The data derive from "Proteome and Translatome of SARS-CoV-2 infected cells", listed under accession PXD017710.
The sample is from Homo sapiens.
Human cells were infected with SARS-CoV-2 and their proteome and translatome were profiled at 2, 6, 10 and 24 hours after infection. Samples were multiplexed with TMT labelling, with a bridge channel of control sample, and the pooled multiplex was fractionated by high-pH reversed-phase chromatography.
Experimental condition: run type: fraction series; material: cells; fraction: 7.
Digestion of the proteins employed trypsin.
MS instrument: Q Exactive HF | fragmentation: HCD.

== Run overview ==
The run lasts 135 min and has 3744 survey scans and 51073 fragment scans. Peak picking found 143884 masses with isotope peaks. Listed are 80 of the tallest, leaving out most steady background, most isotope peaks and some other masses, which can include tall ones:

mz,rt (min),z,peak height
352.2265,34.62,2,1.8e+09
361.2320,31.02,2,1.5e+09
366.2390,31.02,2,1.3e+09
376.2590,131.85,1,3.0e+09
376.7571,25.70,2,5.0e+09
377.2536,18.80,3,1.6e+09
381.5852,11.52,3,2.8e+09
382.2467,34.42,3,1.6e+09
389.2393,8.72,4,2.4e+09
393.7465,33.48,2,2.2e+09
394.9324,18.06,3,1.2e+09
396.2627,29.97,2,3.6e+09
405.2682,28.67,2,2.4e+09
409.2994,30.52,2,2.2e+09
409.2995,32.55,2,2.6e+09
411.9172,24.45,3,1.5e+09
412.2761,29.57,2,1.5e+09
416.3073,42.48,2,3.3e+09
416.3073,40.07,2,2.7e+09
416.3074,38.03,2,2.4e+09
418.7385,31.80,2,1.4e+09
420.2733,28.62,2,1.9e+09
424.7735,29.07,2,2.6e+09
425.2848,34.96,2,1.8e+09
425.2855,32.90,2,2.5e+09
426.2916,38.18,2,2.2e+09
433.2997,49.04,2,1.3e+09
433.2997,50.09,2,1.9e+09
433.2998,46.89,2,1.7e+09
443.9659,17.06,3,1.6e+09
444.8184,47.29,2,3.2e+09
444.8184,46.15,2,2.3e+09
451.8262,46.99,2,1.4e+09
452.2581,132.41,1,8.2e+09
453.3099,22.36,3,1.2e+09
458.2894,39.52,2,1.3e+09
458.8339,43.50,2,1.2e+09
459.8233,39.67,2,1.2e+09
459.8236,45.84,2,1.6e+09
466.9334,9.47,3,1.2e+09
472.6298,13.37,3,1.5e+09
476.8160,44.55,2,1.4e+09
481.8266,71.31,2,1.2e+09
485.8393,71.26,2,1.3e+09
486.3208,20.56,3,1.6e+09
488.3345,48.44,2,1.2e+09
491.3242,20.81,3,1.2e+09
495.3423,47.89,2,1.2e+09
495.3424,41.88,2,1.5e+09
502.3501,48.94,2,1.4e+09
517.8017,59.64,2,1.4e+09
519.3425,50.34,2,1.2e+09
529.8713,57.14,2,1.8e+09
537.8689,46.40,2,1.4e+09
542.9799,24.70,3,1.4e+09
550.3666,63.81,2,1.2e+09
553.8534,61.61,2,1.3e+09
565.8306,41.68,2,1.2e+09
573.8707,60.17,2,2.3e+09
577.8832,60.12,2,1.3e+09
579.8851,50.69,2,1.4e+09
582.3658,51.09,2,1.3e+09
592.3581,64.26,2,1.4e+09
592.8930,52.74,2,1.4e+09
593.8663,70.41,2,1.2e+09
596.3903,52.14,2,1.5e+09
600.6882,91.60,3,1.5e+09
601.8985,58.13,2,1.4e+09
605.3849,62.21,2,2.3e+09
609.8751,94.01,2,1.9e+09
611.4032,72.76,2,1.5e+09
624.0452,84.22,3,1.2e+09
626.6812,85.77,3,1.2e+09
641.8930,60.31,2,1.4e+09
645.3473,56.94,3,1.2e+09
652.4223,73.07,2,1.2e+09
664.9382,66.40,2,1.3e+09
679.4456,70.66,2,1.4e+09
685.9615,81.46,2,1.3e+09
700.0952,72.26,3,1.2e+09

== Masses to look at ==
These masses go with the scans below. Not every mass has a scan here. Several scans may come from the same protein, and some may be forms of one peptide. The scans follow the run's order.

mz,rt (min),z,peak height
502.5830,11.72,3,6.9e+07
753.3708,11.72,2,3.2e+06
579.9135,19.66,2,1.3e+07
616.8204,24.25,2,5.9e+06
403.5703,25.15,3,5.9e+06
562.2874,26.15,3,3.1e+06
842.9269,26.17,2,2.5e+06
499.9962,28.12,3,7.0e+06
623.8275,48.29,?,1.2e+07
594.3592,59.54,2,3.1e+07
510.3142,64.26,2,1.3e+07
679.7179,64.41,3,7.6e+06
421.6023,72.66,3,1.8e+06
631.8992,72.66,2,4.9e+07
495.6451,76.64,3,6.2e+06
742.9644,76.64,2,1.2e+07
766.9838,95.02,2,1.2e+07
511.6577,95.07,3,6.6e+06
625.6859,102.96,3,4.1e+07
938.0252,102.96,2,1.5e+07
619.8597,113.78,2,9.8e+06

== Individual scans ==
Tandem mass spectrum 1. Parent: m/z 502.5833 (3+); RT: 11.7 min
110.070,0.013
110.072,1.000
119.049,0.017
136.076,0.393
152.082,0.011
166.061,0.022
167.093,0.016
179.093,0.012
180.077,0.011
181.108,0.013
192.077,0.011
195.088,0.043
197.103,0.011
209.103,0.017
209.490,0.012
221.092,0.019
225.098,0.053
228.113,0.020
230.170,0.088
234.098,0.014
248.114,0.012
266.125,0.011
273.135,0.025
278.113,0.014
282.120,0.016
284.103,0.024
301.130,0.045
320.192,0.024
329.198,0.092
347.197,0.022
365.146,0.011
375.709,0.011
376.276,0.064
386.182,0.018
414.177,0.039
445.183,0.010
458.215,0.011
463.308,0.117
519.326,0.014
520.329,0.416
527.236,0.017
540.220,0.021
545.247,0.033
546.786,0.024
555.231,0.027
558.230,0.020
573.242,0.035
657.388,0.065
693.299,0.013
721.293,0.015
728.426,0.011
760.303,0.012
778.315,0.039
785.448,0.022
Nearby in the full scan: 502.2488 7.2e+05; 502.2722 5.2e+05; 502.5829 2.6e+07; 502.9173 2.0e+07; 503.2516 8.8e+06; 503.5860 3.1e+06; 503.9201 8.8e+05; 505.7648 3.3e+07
Peak annotations: 376.276 y1, 463.308 y2, 520.329 y3, 657.388 y4, 329.198 y4^2, 728.426 y5, 785.448 y6, 546.786 y9^2, 414.177 b3, 558.230 b5, 721.293 b6, 778.315 b7, 320.192 y4-H2O^2, 540.220 b5-H2O, 760.303 b7-H2O, 386.182 a3, 693.299 a6, 167.093 int(HG-CO), 181.108 int(AH-CO), 195.088 int(HG), 197.103 int(HS-CO), 209.103 int(AH), 221.092 int(GY), 225.098 int(HS), 266.125 int(GAH), 273.135 int(YH-CO), 278.113 int(GYG), 282.120 int(HSG), 301.130 int(YH), 365.146 int(SGYG), 445.183 int(YHSG), 110.072 Imm-H, 136.076 Imm-Y, 230.170 cleaved tag
Possible peptides:
* [+42.0106]-AYHSGYGAHGSK[+229.1629]: 99%

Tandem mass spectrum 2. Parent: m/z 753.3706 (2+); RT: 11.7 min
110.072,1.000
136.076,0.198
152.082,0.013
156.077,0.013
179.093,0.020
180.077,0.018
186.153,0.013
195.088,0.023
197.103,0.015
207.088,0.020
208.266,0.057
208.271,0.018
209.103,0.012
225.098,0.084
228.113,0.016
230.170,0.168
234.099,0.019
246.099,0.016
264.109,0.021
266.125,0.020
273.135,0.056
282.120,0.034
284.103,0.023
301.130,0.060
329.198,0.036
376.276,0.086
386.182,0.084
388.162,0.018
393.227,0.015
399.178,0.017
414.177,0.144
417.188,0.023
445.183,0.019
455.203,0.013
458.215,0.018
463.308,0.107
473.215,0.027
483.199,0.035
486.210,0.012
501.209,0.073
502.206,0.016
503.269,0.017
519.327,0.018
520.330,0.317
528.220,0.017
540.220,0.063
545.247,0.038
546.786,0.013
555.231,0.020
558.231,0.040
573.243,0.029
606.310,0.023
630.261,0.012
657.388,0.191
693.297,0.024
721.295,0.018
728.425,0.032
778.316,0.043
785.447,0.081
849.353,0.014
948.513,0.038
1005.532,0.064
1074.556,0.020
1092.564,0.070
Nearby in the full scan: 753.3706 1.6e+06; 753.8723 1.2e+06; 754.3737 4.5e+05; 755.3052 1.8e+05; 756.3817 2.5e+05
Same neutral mass as scan 1, at another charge and at about the same time. Shared peaks include that scan's b7, y1, y2, y3, y4, y5, y6 and y9^2.
Peak annotations: 376.276 y1, 463.308 y2, 520.330 y3, 657.388 y4, 728.425 y5, 785.447 y6, 393.227 y6^2, 948.513 y7, 1005.532 y8, 503.269 y8^2, 1092.564 y9, 546.786 y9^2, 414.177 b3, 501.209 b4, 558.231 b5, 721.295 b6, 778.316 b7, 849.353 b8, 1074.556 y9-H2O, 606.310 y10-H2O^2, 483.199 b4-H2O, 540.220 b5-H2O, 386.182 a3, 473.215 a4, 693.297 a6, 195.088 int(HG), 197.103 int(HS-CO), 207.088 int(HS-H2O), 209.103 int(AH), 225.098 int(HS), 264.109 int(HSG-H2O), 266.125 int(GAH), 273.135 int(YH-CO), 282.120 int(HSG), 301.130 int(YH), 388.162 int(YHS), 445.183 int(YHSG), 110.072 Imm-H, 136.076 Imm-Y, 230.170 cleaved tag
Possible peptides:
* [+42.0106]-AYHSGYGAHGSK[+229.1629]: 99%

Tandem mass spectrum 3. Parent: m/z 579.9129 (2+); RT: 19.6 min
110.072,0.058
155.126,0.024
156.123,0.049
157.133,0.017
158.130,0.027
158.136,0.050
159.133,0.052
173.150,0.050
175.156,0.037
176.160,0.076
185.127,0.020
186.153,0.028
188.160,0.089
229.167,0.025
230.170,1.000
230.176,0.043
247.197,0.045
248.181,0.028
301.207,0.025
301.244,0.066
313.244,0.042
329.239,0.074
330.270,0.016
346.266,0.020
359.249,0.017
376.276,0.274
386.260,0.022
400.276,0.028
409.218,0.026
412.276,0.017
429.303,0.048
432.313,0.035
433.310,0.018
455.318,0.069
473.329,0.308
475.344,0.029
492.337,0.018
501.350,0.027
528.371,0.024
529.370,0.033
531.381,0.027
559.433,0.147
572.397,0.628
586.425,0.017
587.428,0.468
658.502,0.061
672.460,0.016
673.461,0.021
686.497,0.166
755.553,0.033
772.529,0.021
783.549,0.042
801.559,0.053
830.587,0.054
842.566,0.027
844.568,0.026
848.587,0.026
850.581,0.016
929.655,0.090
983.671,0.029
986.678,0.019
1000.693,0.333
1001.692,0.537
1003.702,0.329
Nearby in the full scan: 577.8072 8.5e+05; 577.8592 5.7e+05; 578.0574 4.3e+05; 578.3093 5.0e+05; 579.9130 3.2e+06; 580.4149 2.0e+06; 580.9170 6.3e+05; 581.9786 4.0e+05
Peak annotations: nothing assigned
Possible peptides: not identified

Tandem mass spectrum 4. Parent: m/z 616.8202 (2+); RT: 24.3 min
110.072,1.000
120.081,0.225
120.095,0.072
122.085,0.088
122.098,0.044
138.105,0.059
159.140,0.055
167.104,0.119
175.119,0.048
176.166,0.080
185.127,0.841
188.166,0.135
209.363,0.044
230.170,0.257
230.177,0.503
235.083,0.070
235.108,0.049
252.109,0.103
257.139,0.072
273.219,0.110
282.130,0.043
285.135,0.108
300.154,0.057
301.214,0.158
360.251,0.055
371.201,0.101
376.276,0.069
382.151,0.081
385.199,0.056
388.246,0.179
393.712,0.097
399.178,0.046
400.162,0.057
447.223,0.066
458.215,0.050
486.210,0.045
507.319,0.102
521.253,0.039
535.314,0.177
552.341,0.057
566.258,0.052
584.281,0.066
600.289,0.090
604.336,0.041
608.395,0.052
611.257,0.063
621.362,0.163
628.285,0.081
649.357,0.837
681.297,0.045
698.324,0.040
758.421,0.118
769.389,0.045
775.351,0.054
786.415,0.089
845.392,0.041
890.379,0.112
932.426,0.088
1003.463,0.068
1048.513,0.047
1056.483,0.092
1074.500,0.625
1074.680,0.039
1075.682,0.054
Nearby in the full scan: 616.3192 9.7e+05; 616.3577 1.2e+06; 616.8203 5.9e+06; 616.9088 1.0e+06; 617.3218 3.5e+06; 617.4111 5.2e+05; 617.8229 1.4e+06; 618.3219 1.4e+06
Peak annotations: nothing assigned
Possible peptides: no confident match

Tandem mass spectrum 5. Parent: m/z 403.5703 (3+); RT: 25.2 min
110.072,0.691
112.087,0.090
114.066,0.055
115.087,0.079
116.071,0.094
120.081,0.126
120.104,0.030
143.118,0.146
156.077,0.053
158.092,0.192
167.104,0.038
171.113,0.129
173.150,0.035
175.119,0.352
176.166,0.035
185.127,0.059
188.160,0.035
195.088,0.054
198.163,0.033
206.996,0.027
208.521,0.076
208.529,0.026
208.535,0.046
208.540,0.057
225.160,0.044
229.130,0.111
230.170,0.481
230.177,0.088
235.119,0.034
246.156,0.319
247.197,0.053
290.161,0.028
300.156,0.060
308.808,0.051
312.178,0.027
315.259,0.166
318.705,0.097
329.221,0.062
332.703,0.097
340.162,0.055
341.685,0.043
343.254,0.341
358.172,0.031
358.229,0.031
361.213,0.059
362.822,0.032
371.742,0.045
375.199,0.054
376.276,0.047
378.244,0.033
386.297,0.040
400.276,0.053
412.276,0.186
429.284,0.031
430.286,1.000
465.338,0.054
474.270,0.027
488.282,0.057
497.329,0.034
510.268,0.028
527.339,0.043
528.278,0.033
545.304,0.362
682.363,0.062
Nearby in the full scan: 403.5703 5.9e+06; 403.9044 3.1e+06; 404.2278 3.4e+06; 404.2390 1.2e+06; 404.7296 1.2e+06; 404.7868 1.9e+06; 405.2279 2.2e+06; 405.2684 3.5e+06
Peak annotations: 175.119 y1, 246.156 y2, 375.199 y3, 488.282 y4, 545.304 y5, 682.363 y6, 341.685 y6^2, 343.254 b1, 430.286 b2, 527.339 b3, 332.703 b4^2, 361.213 b5^2, 158.092 y1-NH3, 229.130 y2-NH3, 358.172 y3-NH3, 528.278 y5-NH3, 412.276 b2-H2O, 315.259 a1, 143.118 int(GL-CO), 171.113 int(GL), 195.088 int(HG), 235.119 int(PH), 300.156 int(GLE), 110.072 Imm-H, 112.087 Imm-R-NH3, 230.170 cleaved tag
Possible peptides:
* [+229.1629]-ISPHGLEAR: 99%

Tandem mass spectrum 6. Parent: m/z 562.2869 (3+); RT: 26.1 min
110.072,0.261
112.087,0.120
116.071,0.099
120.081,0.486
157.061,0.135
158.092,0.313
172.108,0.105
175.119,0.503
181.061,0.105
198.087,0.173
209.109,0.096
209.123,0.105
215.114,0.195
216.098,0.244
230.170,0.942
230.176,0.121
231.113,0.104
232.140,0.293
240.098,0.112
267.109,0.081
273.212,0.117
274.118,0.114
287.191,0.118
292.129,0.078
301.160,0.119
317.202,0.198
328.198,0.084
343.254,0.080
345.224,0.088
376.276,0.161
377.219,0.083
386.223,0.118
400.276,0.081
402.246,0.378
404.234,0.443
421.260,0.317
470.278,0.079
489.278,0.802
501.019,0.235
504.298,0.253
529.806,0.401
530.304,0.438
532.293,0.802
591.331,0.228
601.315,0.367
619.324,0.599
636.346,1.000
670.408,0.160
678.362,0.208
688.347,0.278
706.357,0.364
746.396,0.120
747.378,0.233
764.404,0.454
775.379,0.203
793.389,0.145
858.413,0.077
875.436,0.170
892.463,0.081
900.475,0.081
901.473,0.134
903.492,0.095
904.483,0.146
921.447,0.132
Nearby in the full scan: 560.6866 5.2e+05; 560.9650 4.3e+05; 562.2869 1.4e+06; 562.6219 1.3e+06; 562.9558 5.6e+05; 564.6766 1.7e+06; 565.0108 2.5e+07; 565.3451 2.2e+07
Peak annotations: 175.119 y1, 232.140 y2, 345.224 y3, 402.246 y4, 489.278 y5, 636.346 y6, 764.404 y7, 892.463 y8, 317.202 b1, 404.234 b2, 532.293 b3, 619.324 b4, 706.357 b5, 793.389 b6, 921.447 b7, 158.092 y1-NH3, 215.114 y2-NH3, 328.198 y3-NH3, 746.396 y7-H2O, 747.378 y7-NH3, 875.436 y8-NH3, 386.223 b2-H2O, 601.315 b4-H2O, 688.347 b5-H2O, 775.379 b6-H2O, 504.298 a3, 591.331 a4, 678.362 a5, 198.087 int(SQ-H2O), 216.098 int(SQ), 274.118 int(FSG-H2O), 292.129 int(FSG), 112.087 Imm-R-NH3, 120.081 Imm-F, 230.170 cleaved tag
Possible peptides:
* [+229.1629]-SSQSSSQQFSGIGR: 99%

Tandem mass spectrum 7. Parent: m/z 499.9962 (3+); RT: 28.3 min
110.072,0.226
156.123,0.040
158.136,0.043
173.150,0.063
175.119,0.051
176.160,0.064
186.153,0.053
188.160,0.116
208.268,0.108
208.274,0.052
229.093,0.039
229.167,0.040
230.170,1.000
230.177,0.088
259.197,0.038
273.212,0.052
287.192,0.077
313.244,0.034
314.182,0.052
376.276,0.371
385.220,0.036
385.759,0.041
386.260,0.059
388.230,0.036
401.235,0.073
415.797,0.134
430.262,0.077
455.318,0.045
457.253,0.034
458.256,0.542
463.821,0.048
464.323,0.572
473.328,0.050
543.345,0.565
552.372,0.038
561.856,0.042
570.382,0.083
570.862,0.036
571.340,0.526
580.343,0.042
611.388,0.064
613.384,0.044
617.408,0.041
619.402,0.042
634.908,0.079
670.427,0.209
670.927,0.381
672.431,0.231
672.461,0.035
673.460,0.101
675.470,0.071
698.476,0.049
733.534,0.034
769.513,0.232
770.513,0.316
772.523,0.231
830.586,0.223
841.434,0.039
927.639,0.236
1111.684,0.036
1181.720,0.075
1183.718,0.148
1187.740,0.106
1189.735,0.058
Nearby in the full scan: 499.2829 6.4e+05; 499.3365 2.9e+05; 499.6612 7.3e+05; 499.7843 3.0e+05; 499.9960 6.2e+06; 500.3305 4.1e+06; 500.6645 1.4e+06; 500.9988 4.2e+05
Peak annotations: 376.276 y1, 733.534 y2, 830.586 y3, 415.797 y3^2, 927.639 y4, 464.323 y4^2, 287.192 b1, 401.235 b3, 458.256 b4, 571.340 b5, 561.856 b8^2, 259.197 a1, 430.262 a4, 543.345 a5, 552.372 int(PPK[+229.1629]), 230.170 cleaved tag
Possible peptides:
* [+229.1629]-GGGGLPPK[+229.1629]K[+229.1629]: 99%

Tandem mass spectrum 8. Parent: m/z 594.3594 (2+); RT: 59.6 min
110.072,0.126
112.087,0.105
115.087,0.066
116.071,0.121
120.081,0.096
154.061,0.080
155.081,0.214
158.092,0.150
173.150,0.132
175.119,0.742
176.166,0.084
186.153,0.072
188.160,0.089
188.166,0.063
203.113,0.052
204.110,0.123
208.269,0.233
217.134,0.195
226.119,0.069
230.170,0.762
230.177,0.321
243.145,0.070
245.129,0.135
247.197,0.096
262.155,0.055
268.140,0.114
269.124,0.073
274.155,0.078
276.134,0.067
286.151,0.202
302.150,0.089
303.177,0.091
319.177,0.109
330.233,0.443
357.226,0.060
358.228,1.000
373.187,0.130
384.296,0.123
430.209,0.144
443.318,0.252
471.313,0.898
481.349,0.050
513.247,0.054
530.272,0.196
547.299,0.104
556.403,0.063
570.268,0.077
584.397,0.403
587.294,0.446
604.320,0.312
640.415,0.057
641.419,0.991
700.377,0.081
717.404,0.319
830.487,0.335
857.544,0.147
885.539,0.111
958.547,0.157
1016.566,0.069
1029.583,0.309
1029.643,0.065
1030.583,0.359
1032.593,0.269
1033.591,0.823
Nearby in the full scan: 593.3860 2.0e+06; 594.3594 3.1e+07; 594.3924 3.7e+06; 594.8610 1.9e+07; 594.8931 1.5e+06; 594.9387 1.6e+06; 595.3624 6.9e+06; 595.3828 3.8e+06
Peak annotations: 175.119 y1, 303.177 y2, 547.299 y4, 274.155 y4^2, 604.320 y5, 717.404 y6, 830.487 y7, 358.228 b1, 471.313 b2, 584.397 b3, 641.419 b4, 885.539 b6, 158.092 y1-NH3, 286.151 y2-NH3, 530.272 y4-NH3, 587.294 y5-NH3, 700.377 y6-NH3, 330.233 a1, 443.318 a2, 556.403 a3, 857.544 a6, 155.081 int(GP), 217.134 int(PF-CO), 245.129 int(PF), 276.134 int(FQ), 302.150 int(GPF), 373.187 int(PFQ), 430.209 int(GPFQ), 112.087 Imm-R-NH3, 120.081 Imm-F, 230.170 cleaved tag
Possible peptides:
* [+229.1629]-QIIGPFQR: 99%

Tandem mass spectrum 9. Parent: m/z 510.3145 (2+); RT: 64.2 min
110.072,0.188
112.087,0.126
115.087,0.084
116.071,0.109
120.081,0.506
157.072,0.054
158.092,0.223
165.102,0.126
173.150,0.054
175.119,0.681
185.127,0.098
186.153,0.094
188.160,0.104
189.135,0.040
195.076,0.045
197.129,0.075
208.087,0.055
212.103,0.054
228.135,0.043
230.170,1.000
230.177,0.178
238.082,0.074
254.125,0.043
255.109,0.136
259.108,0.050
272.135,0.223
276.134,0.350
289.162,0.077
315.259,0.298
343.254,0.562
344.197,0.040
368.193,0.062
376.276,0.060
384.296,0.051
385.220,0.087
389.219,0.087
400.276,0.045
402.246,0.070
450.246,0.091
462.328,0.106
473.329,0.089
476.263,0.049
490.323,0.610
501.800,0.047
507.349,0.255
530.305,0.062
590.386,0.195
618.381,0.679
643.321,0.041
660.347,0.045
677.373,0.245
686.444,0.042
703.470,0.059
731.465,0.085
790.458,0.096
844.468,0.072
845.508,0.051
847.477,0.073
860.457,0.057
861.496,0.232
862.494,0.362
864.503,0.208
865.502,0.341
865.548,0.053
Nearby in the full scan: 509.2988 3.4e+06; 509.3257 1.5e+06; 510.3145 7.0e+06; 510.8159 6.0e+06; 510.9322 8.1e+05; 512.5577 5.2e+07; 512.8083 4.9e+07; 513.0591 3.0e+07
Peak annotations: nothing assigned
Possible peptides: no reliable match

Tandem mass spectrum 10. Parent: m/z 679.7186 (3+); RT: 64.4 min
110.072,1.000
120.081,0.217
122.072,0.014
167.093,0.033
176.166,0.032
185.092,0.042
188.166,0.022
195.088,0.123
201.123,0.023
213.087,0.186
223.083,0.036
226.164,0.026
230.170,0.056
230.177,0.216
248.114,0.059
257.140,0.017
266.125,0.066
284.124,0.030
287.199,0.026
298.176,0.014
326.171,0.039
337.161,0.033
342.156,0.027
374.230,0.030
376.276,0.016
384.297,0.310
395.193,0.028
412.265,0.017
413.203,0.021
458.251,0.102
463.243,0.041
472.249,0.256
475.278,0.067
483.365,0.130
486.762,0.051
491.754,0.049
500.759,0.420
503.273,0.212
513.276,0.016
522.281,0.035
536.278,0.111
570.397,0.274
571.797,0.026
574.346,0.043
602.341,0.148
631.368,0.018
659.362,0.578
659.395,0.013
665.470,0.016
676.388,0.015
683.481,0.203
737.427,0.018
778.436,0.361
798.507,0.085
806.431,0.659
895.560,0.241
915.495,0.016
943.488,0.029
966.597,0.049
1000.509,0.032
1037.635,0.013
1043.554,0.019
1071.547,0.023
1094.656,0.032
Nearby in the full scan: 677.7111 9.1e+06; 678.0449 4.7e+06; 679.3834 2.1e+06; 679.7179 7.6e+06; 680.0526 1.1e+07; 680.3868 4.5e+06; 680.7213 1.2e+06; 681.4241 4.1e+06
Peak annotations: nothing assigned
Possible peptides: unknown

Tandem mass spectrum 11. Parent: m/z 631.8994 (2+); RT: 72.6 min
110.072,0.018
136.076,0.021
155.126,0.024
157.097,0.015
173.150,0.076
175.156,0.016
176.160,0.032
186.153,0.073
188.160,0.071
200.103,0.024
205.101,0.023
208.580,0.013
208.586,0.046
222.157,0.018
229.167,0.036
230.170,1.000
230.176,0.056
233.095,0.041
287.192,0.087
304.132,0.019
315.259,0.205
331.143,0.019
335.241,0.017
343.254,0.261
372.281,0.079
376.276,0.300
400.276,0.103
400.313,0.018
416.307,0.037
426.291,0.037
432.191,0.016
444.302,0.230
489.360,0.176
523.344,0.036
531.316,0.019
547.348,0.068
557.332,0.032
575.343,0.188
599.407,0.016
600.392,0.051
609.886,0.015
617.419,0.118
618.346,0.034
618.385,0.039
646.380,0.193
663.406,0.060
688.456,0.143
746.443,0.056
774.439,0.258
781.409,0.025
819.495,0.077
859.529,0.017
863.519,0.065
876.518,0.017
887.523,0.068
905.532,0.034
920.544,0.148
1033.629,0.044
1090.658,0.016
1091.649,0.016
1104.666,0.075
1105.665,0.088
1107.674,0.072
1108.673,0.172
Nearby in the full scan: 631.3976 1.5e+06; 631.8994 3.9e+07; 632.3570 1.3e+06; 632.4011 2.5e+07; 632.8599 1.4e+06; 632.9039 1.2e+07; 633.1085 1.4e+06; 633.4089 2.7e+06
Peak annotations: 376.276 y1, 489.360 y2, 617.419 y3, 688.456 y4, 819.495 y5, 920.544 y6, 343.254 b1, 444.302 b2, 575.343 b3, 646.380 b4, 774.439 b5, 887.523 b6, 599.407 y3-H2O, 600.392 y3-NH3, 426.291 b2-H2O, 557.332 b3-H2O, 315.259 a1, 416.307 a2, 547.348 a3, 618.385 a4, 746.443 a5, 859.529 a6, 200.103 int(AQ), 205.101 int(TM-CO), 233.095 int(TM), 304.132 int(TMA), 331.143 int(MAQ), 432.191 int(TMAQ), 230.170 cleaved tag
Possible peptides:
* [+229.1629]-LTMAQLK[+229.1629]: 99%

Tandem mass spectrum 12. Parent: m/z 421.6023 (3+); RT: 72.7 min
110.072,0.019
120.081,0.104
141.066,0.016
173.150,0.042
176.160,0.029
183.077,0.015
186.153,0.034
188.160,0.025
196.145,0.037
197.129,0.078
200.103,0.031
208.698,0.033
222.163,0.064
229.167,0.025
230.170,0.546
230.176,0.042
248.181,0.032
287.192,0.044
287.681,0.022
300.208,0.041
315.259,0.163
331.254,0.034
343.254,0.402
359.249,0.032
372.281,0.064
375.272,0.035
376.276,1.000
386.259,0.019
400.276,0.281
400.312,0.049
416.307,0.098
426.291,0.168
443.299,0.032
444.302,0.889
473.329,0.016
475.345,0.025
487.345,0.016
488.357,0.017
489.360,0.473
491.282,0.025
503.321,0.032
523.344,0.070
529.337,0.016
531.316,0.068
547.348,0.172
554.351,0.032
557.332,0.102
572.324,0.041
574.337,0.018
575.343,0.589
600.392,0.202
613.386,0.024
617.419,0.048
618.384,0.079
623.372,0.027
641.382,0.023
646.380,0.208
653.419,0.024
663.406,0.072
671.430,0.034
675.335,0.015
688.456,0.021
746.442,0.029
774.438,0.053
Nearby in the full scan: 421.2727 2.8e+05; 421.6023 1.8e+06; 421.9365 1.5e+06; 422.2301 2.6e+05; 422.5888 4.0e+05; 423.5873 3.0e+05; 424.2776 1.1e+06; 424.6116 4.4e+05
The same neutral mass as scan 11, in a different charge state and at about the same time. Recurring here: that scan's b2, b3, b4, b5, y1, y2, y3 and y4.
Peak annotations: 376.276 y1, 489.360 y2, 617.419 y3, 688.456 y4, 343.254 b1, 444.302 b2, 575.343 b3, 646.380 b4, 774.438 b5, 359.249 y1-NH3, 600.392 y3-NH3, 671.430 y4-NH3, 426.291 b2-H2O, 557.332 b3-H2O, 315.259 a1, 416.307 a2, 547.348 a3, 618.384 a4, 746.442 a5, 200.103 int(AQ), 230.170 cleaved tag
Possible peptides:
* [+229.1629]-LTMAQLK[+229.1629]: 99%

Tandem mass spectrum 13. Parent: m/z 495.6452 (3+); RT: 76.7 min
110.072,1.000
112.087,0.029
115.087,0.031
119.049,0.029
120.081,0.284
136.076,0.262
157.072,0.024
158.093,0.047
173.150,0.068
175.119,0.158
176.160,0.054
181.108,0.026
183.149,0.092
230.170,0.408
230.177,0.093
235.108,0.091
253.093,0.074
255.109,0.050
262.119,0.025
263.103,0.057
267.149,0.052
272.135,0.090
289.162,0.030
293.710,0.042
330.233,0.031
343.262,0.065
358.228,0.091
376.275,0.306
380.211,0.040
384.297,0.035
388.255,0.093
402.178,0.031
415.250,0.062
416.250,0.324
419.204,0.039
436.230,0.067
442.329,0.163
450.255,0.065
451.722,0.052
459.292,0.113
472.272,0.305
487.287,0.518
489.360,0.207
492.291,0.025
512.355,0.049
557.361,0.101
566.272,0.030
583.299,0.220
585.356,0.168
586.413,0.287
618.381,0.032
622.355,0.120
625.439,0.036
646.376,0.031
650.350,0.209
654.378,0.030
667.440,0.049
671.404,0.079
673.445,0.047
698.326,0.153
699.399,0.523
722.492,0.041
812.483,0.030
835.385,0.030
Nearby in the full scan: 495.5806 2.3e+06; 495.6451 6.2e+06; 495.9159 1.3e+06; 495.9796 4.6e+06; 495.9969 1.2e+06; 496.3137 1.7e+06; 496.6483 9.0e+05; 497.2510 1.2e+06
Peak annotations: 376.275 y1, 489.360 y2, 586.413 y3, 293.710 y3^2, 673.445 y4, 358.228 b1, 415.250 b2, 472.272 b3, 585.356 b4, 699.399 b5, 812.483 b6, 330.233 a1, 557.361 a4, 671.404 a5, 230.170 cleaved tag
Possible peptides:
* [+229.1629]-QGGLNLSPLK[+229.1629]: 99%
Looks chimeric with: [+229.1629]-WAYHDFFNR [z=3] - 175.119 y1, 289.162 y2, 436.230 y3, 487.287 b2, 583.299 y4, 650.350 b3, 698.326 y5, 835.385 y6

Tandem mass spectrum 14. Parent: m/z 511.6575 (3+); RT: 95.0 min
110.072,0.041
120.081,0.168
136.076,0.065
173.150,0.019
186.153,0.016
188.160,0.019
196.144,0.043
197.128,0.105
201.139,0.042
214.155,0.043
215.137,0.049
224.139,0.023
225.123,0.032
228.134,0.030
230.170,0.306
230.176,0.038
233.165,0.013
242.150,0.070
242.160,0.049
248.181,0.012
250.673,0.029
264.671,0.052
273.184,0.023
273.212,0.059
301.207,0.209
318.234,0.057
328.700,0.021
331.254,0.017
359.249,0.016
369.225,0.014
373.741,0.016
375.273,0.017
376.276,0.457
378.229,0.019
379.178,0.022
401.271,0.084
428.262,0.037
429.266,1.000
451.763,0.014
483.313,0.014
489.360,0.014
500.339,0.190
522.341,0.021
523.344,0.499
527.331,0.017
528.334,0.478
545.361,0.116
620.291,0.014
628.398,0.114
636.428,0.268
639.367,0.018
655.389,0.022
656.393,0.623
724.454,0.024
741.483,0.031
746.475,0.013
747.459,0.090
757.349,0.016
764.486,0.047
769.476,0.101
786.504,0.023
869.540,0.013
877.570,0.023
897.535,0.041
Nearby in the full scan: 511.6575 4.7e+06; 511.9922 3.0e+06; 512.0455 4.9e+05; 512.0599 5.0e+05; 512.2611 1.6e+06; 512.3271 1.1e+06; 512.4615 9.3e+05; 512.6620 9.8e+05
Peak annotations: 376.276 y1, 523.344 y2, 636.428 y3, 764.486 y4, 877.570 y5, 301.207 b1, 429.266 b2, 528.334 b3, 656.393 b4, 769.476 b5, 897.535 b6, 359.249 y1-NH3, 746.475 y4-H2O, 747.459 y4-NH3, 639.367 b4-NH3, 273.212 a1, 401.271 a2, 500.339 a3, 628.398 a4, 741.483 a5, 869.540 a6, 214.155 int(QL-CO), 228.134 int(QV), 242.150 int(QL), 120.081 Imm-F, 230.170 cleaved tag
Possible peptides:
* [+229.1629]-AQVQLQLFK[+229.1629]: 99%

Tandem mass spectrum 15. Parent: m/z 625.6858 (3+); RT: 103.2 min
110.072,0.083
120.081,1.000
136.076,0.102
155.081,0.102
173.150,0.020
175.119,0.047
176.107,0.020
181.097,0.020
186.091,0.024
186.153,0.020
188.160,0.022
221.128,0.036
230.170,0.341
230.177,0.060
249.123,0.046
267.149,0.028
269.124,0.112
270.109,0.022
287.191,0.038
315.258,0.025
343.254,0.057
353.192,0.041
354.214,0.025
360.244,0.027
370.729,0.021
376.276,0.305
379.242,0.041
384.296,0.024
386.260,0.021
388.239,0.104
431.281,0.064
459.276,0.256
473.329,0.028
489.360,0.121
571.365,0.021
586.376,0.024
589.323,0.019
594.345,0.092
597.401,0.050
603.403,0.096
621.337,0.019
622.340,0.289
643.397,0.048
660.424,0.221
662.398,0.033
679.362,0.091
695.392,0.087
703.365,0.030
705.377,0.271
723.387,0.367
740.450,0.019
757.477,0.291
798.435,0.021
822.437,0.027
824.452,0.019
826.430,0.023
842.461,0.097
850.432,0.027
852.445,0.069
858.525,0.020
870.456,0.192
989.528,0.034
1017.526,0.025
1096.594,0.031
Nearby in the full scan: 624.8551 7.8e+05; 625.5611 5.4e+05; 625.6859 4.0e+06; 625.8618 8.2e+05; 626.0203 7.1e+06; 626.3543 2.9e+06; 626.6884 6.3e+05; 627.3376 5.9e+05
Peak annotations: 376.276 y1, 489.360 y2, 603.403 y3, 660.424 y4, 757.477 y5, 379.242 y5^2, 858.525 y6, 287.191 b1, 388.239 b2, 459.276 b3, 622.340 b4, 723.387 b5, 870.456 b6, 1017.526 b7, 586.376 y3-NH3, 643.397 y4-NH3, 740.450 y5-NH3, 370.729 y5-NH3^2, 705.377 b5-H2O, 852.445 b6-H2O, 360.244 a2, 431.281 a3, 594.345 a4, 695.392 a5, 842.461 a6, 989.528 a7, 155.081 int(PG), 221.128 int(TF-CO), 249.123 int(TF), 269.124 int(PGN), 120.081 Imm-F, 136.076 Imm-Y, 230.170 cleaved tag
Possible peptides:
* [+229.1629]-GTAYTFFTPGNLK[+229.1629]: 99%

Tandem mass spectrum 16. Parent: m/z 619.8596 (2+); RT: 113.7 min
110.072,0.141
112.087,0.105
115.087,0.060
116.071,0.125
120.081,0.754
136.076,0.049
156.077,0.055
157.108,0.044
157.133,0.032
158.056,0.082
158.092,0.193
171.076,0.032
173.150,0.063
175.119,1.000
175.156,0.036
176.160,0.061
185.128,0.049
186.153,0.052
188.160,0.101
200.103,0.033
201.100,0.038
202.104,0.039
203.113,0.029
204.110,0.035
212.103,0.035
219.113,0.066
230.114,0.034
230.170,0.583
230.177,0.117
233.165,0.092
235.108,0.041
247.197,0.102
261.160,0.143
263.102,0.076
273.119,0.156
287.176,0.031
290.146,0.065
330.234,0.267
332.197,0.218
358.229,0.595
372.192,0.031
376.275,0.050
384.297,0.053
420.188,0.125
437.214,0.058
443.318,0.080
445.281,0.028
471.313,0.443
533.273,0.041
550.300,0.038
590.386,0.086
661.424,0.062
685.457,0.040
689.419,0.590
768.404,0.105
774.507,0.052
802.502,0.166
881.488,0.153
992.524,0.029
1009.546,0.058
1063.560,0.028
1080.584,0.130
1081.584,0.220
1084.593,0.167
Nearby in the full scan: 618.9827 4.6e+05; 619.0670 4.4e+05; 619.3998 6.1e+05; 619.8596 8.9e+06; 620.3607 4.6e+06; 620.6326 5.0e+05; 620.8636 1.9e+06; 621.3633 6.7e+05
Peak annotations: 175.119 y1, 290.146 y2, 437.214 y3, 550.300 y4, 768.404 y6, 881.488 y7, 358.229 b1, 471.313 b2, 689.419 b4, 802.502 b5, 157.108 y1-H2O, 158.092 y1-NH3, 273.119 y2-NH3, 420.188 y3-NH3, 533.273 y4-NH3, 330.234 a1, 443.318 a2, 590.386 a3, 661.424 a4, 774.507 a5, 157.133 int(AL-CO), 185.128 int(AL), 219.113 int(FA), 233.165 int(LF-CO), 235.108 int(FD-CO), 261.160 int(LF), 263.102 int(FD), 332.197 int(LFA), 445.281 int(LFAL), 112.087 Imm-R-NH3, 120.081 Imm-F, 230.170 cleaved tag
Possible peptides:
* [+229.1629]-QLFALFDR: 99%

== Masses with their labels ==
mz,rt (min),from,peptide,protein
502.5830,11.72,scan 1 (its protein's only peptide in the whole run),[+42.0106]-AYHSGYGAHGSK[+229.1629],YIF1A (rests on one peptide)
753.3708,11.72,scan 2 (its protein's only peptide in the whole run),[+42.0106]-AYHSGYGAHGSK[+229.1629],YIF1A (rests on one peptide)
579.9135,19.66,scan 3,unassigned,-
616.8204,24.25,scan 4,unassigned,-
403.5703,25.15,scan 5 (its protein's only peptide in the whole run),[+229.1629]-ISPHGLEAR,RSPRY1 (rests on one peptide)
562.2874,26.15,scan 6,[+229.1629]-SSQSSSQQFSGIGR,DDX17
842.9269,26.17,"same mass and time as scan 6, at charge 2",[+229.1629]-SSQSSSQQFSGIGR,DDX17
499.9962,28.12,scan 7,[+229.1629]-GGGGLPPK[+229.1629]K[+229.1629],DDX17
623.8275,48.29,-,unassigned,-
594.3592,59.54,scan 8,[+229.1629]-QIIGPFQR,SMC1A
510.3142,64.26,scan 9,unassigned,-
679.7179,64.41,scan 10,unassigned,-
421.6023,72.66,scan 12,[+229.1629]-LTMAQLK[+229.1629],SRP72
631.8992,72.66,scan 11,[+229.1629]-LTMAQLK[+229.1629],SRP72
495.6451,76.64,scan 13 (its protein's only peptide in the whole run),[+229.1629]-QGGLNLSPLK[+229.1629],CMSS1 (rests on one peptide)
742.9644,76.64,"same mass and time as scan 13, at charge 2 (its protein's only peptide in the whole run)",[+229.1629]-QGGLNLSPLK[+229.1629],CMSS1 (rests on one peptide)
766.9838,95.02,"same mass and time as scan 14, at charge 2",[+229.1629]-AQVQLQLFK[+229.1629],SMC1A
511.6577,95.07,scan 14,[+229.1629]-AQVQLQLFK[+229.1629],SMC1A
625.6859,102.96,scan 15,[+229.1629]-GTAYTFFTPGNLK[+229.1629],DDX17
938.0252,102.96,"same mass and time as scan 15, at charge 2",[+229.1629]-GTAYTFFTPGNLK[+229.1629],DDX17
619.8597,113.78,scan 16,[+229.1629]-QLFALFDR,LPCAT2

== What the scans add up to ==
- Scans 6, 7 and 15: 3 peptides of Probable ATP-dependent RNA helicase DDX17 (DDX17, Q92841). These scans cover residues 101-109, 516-528 and 671-684 of its 729 residues.
- Scans 8 and 14: 2 peptides of Structural maintenance of chromosomes protein 1A (SMC1A, Q14683). These scans cover residues 19-26 and 219-227 of its 1233 residues.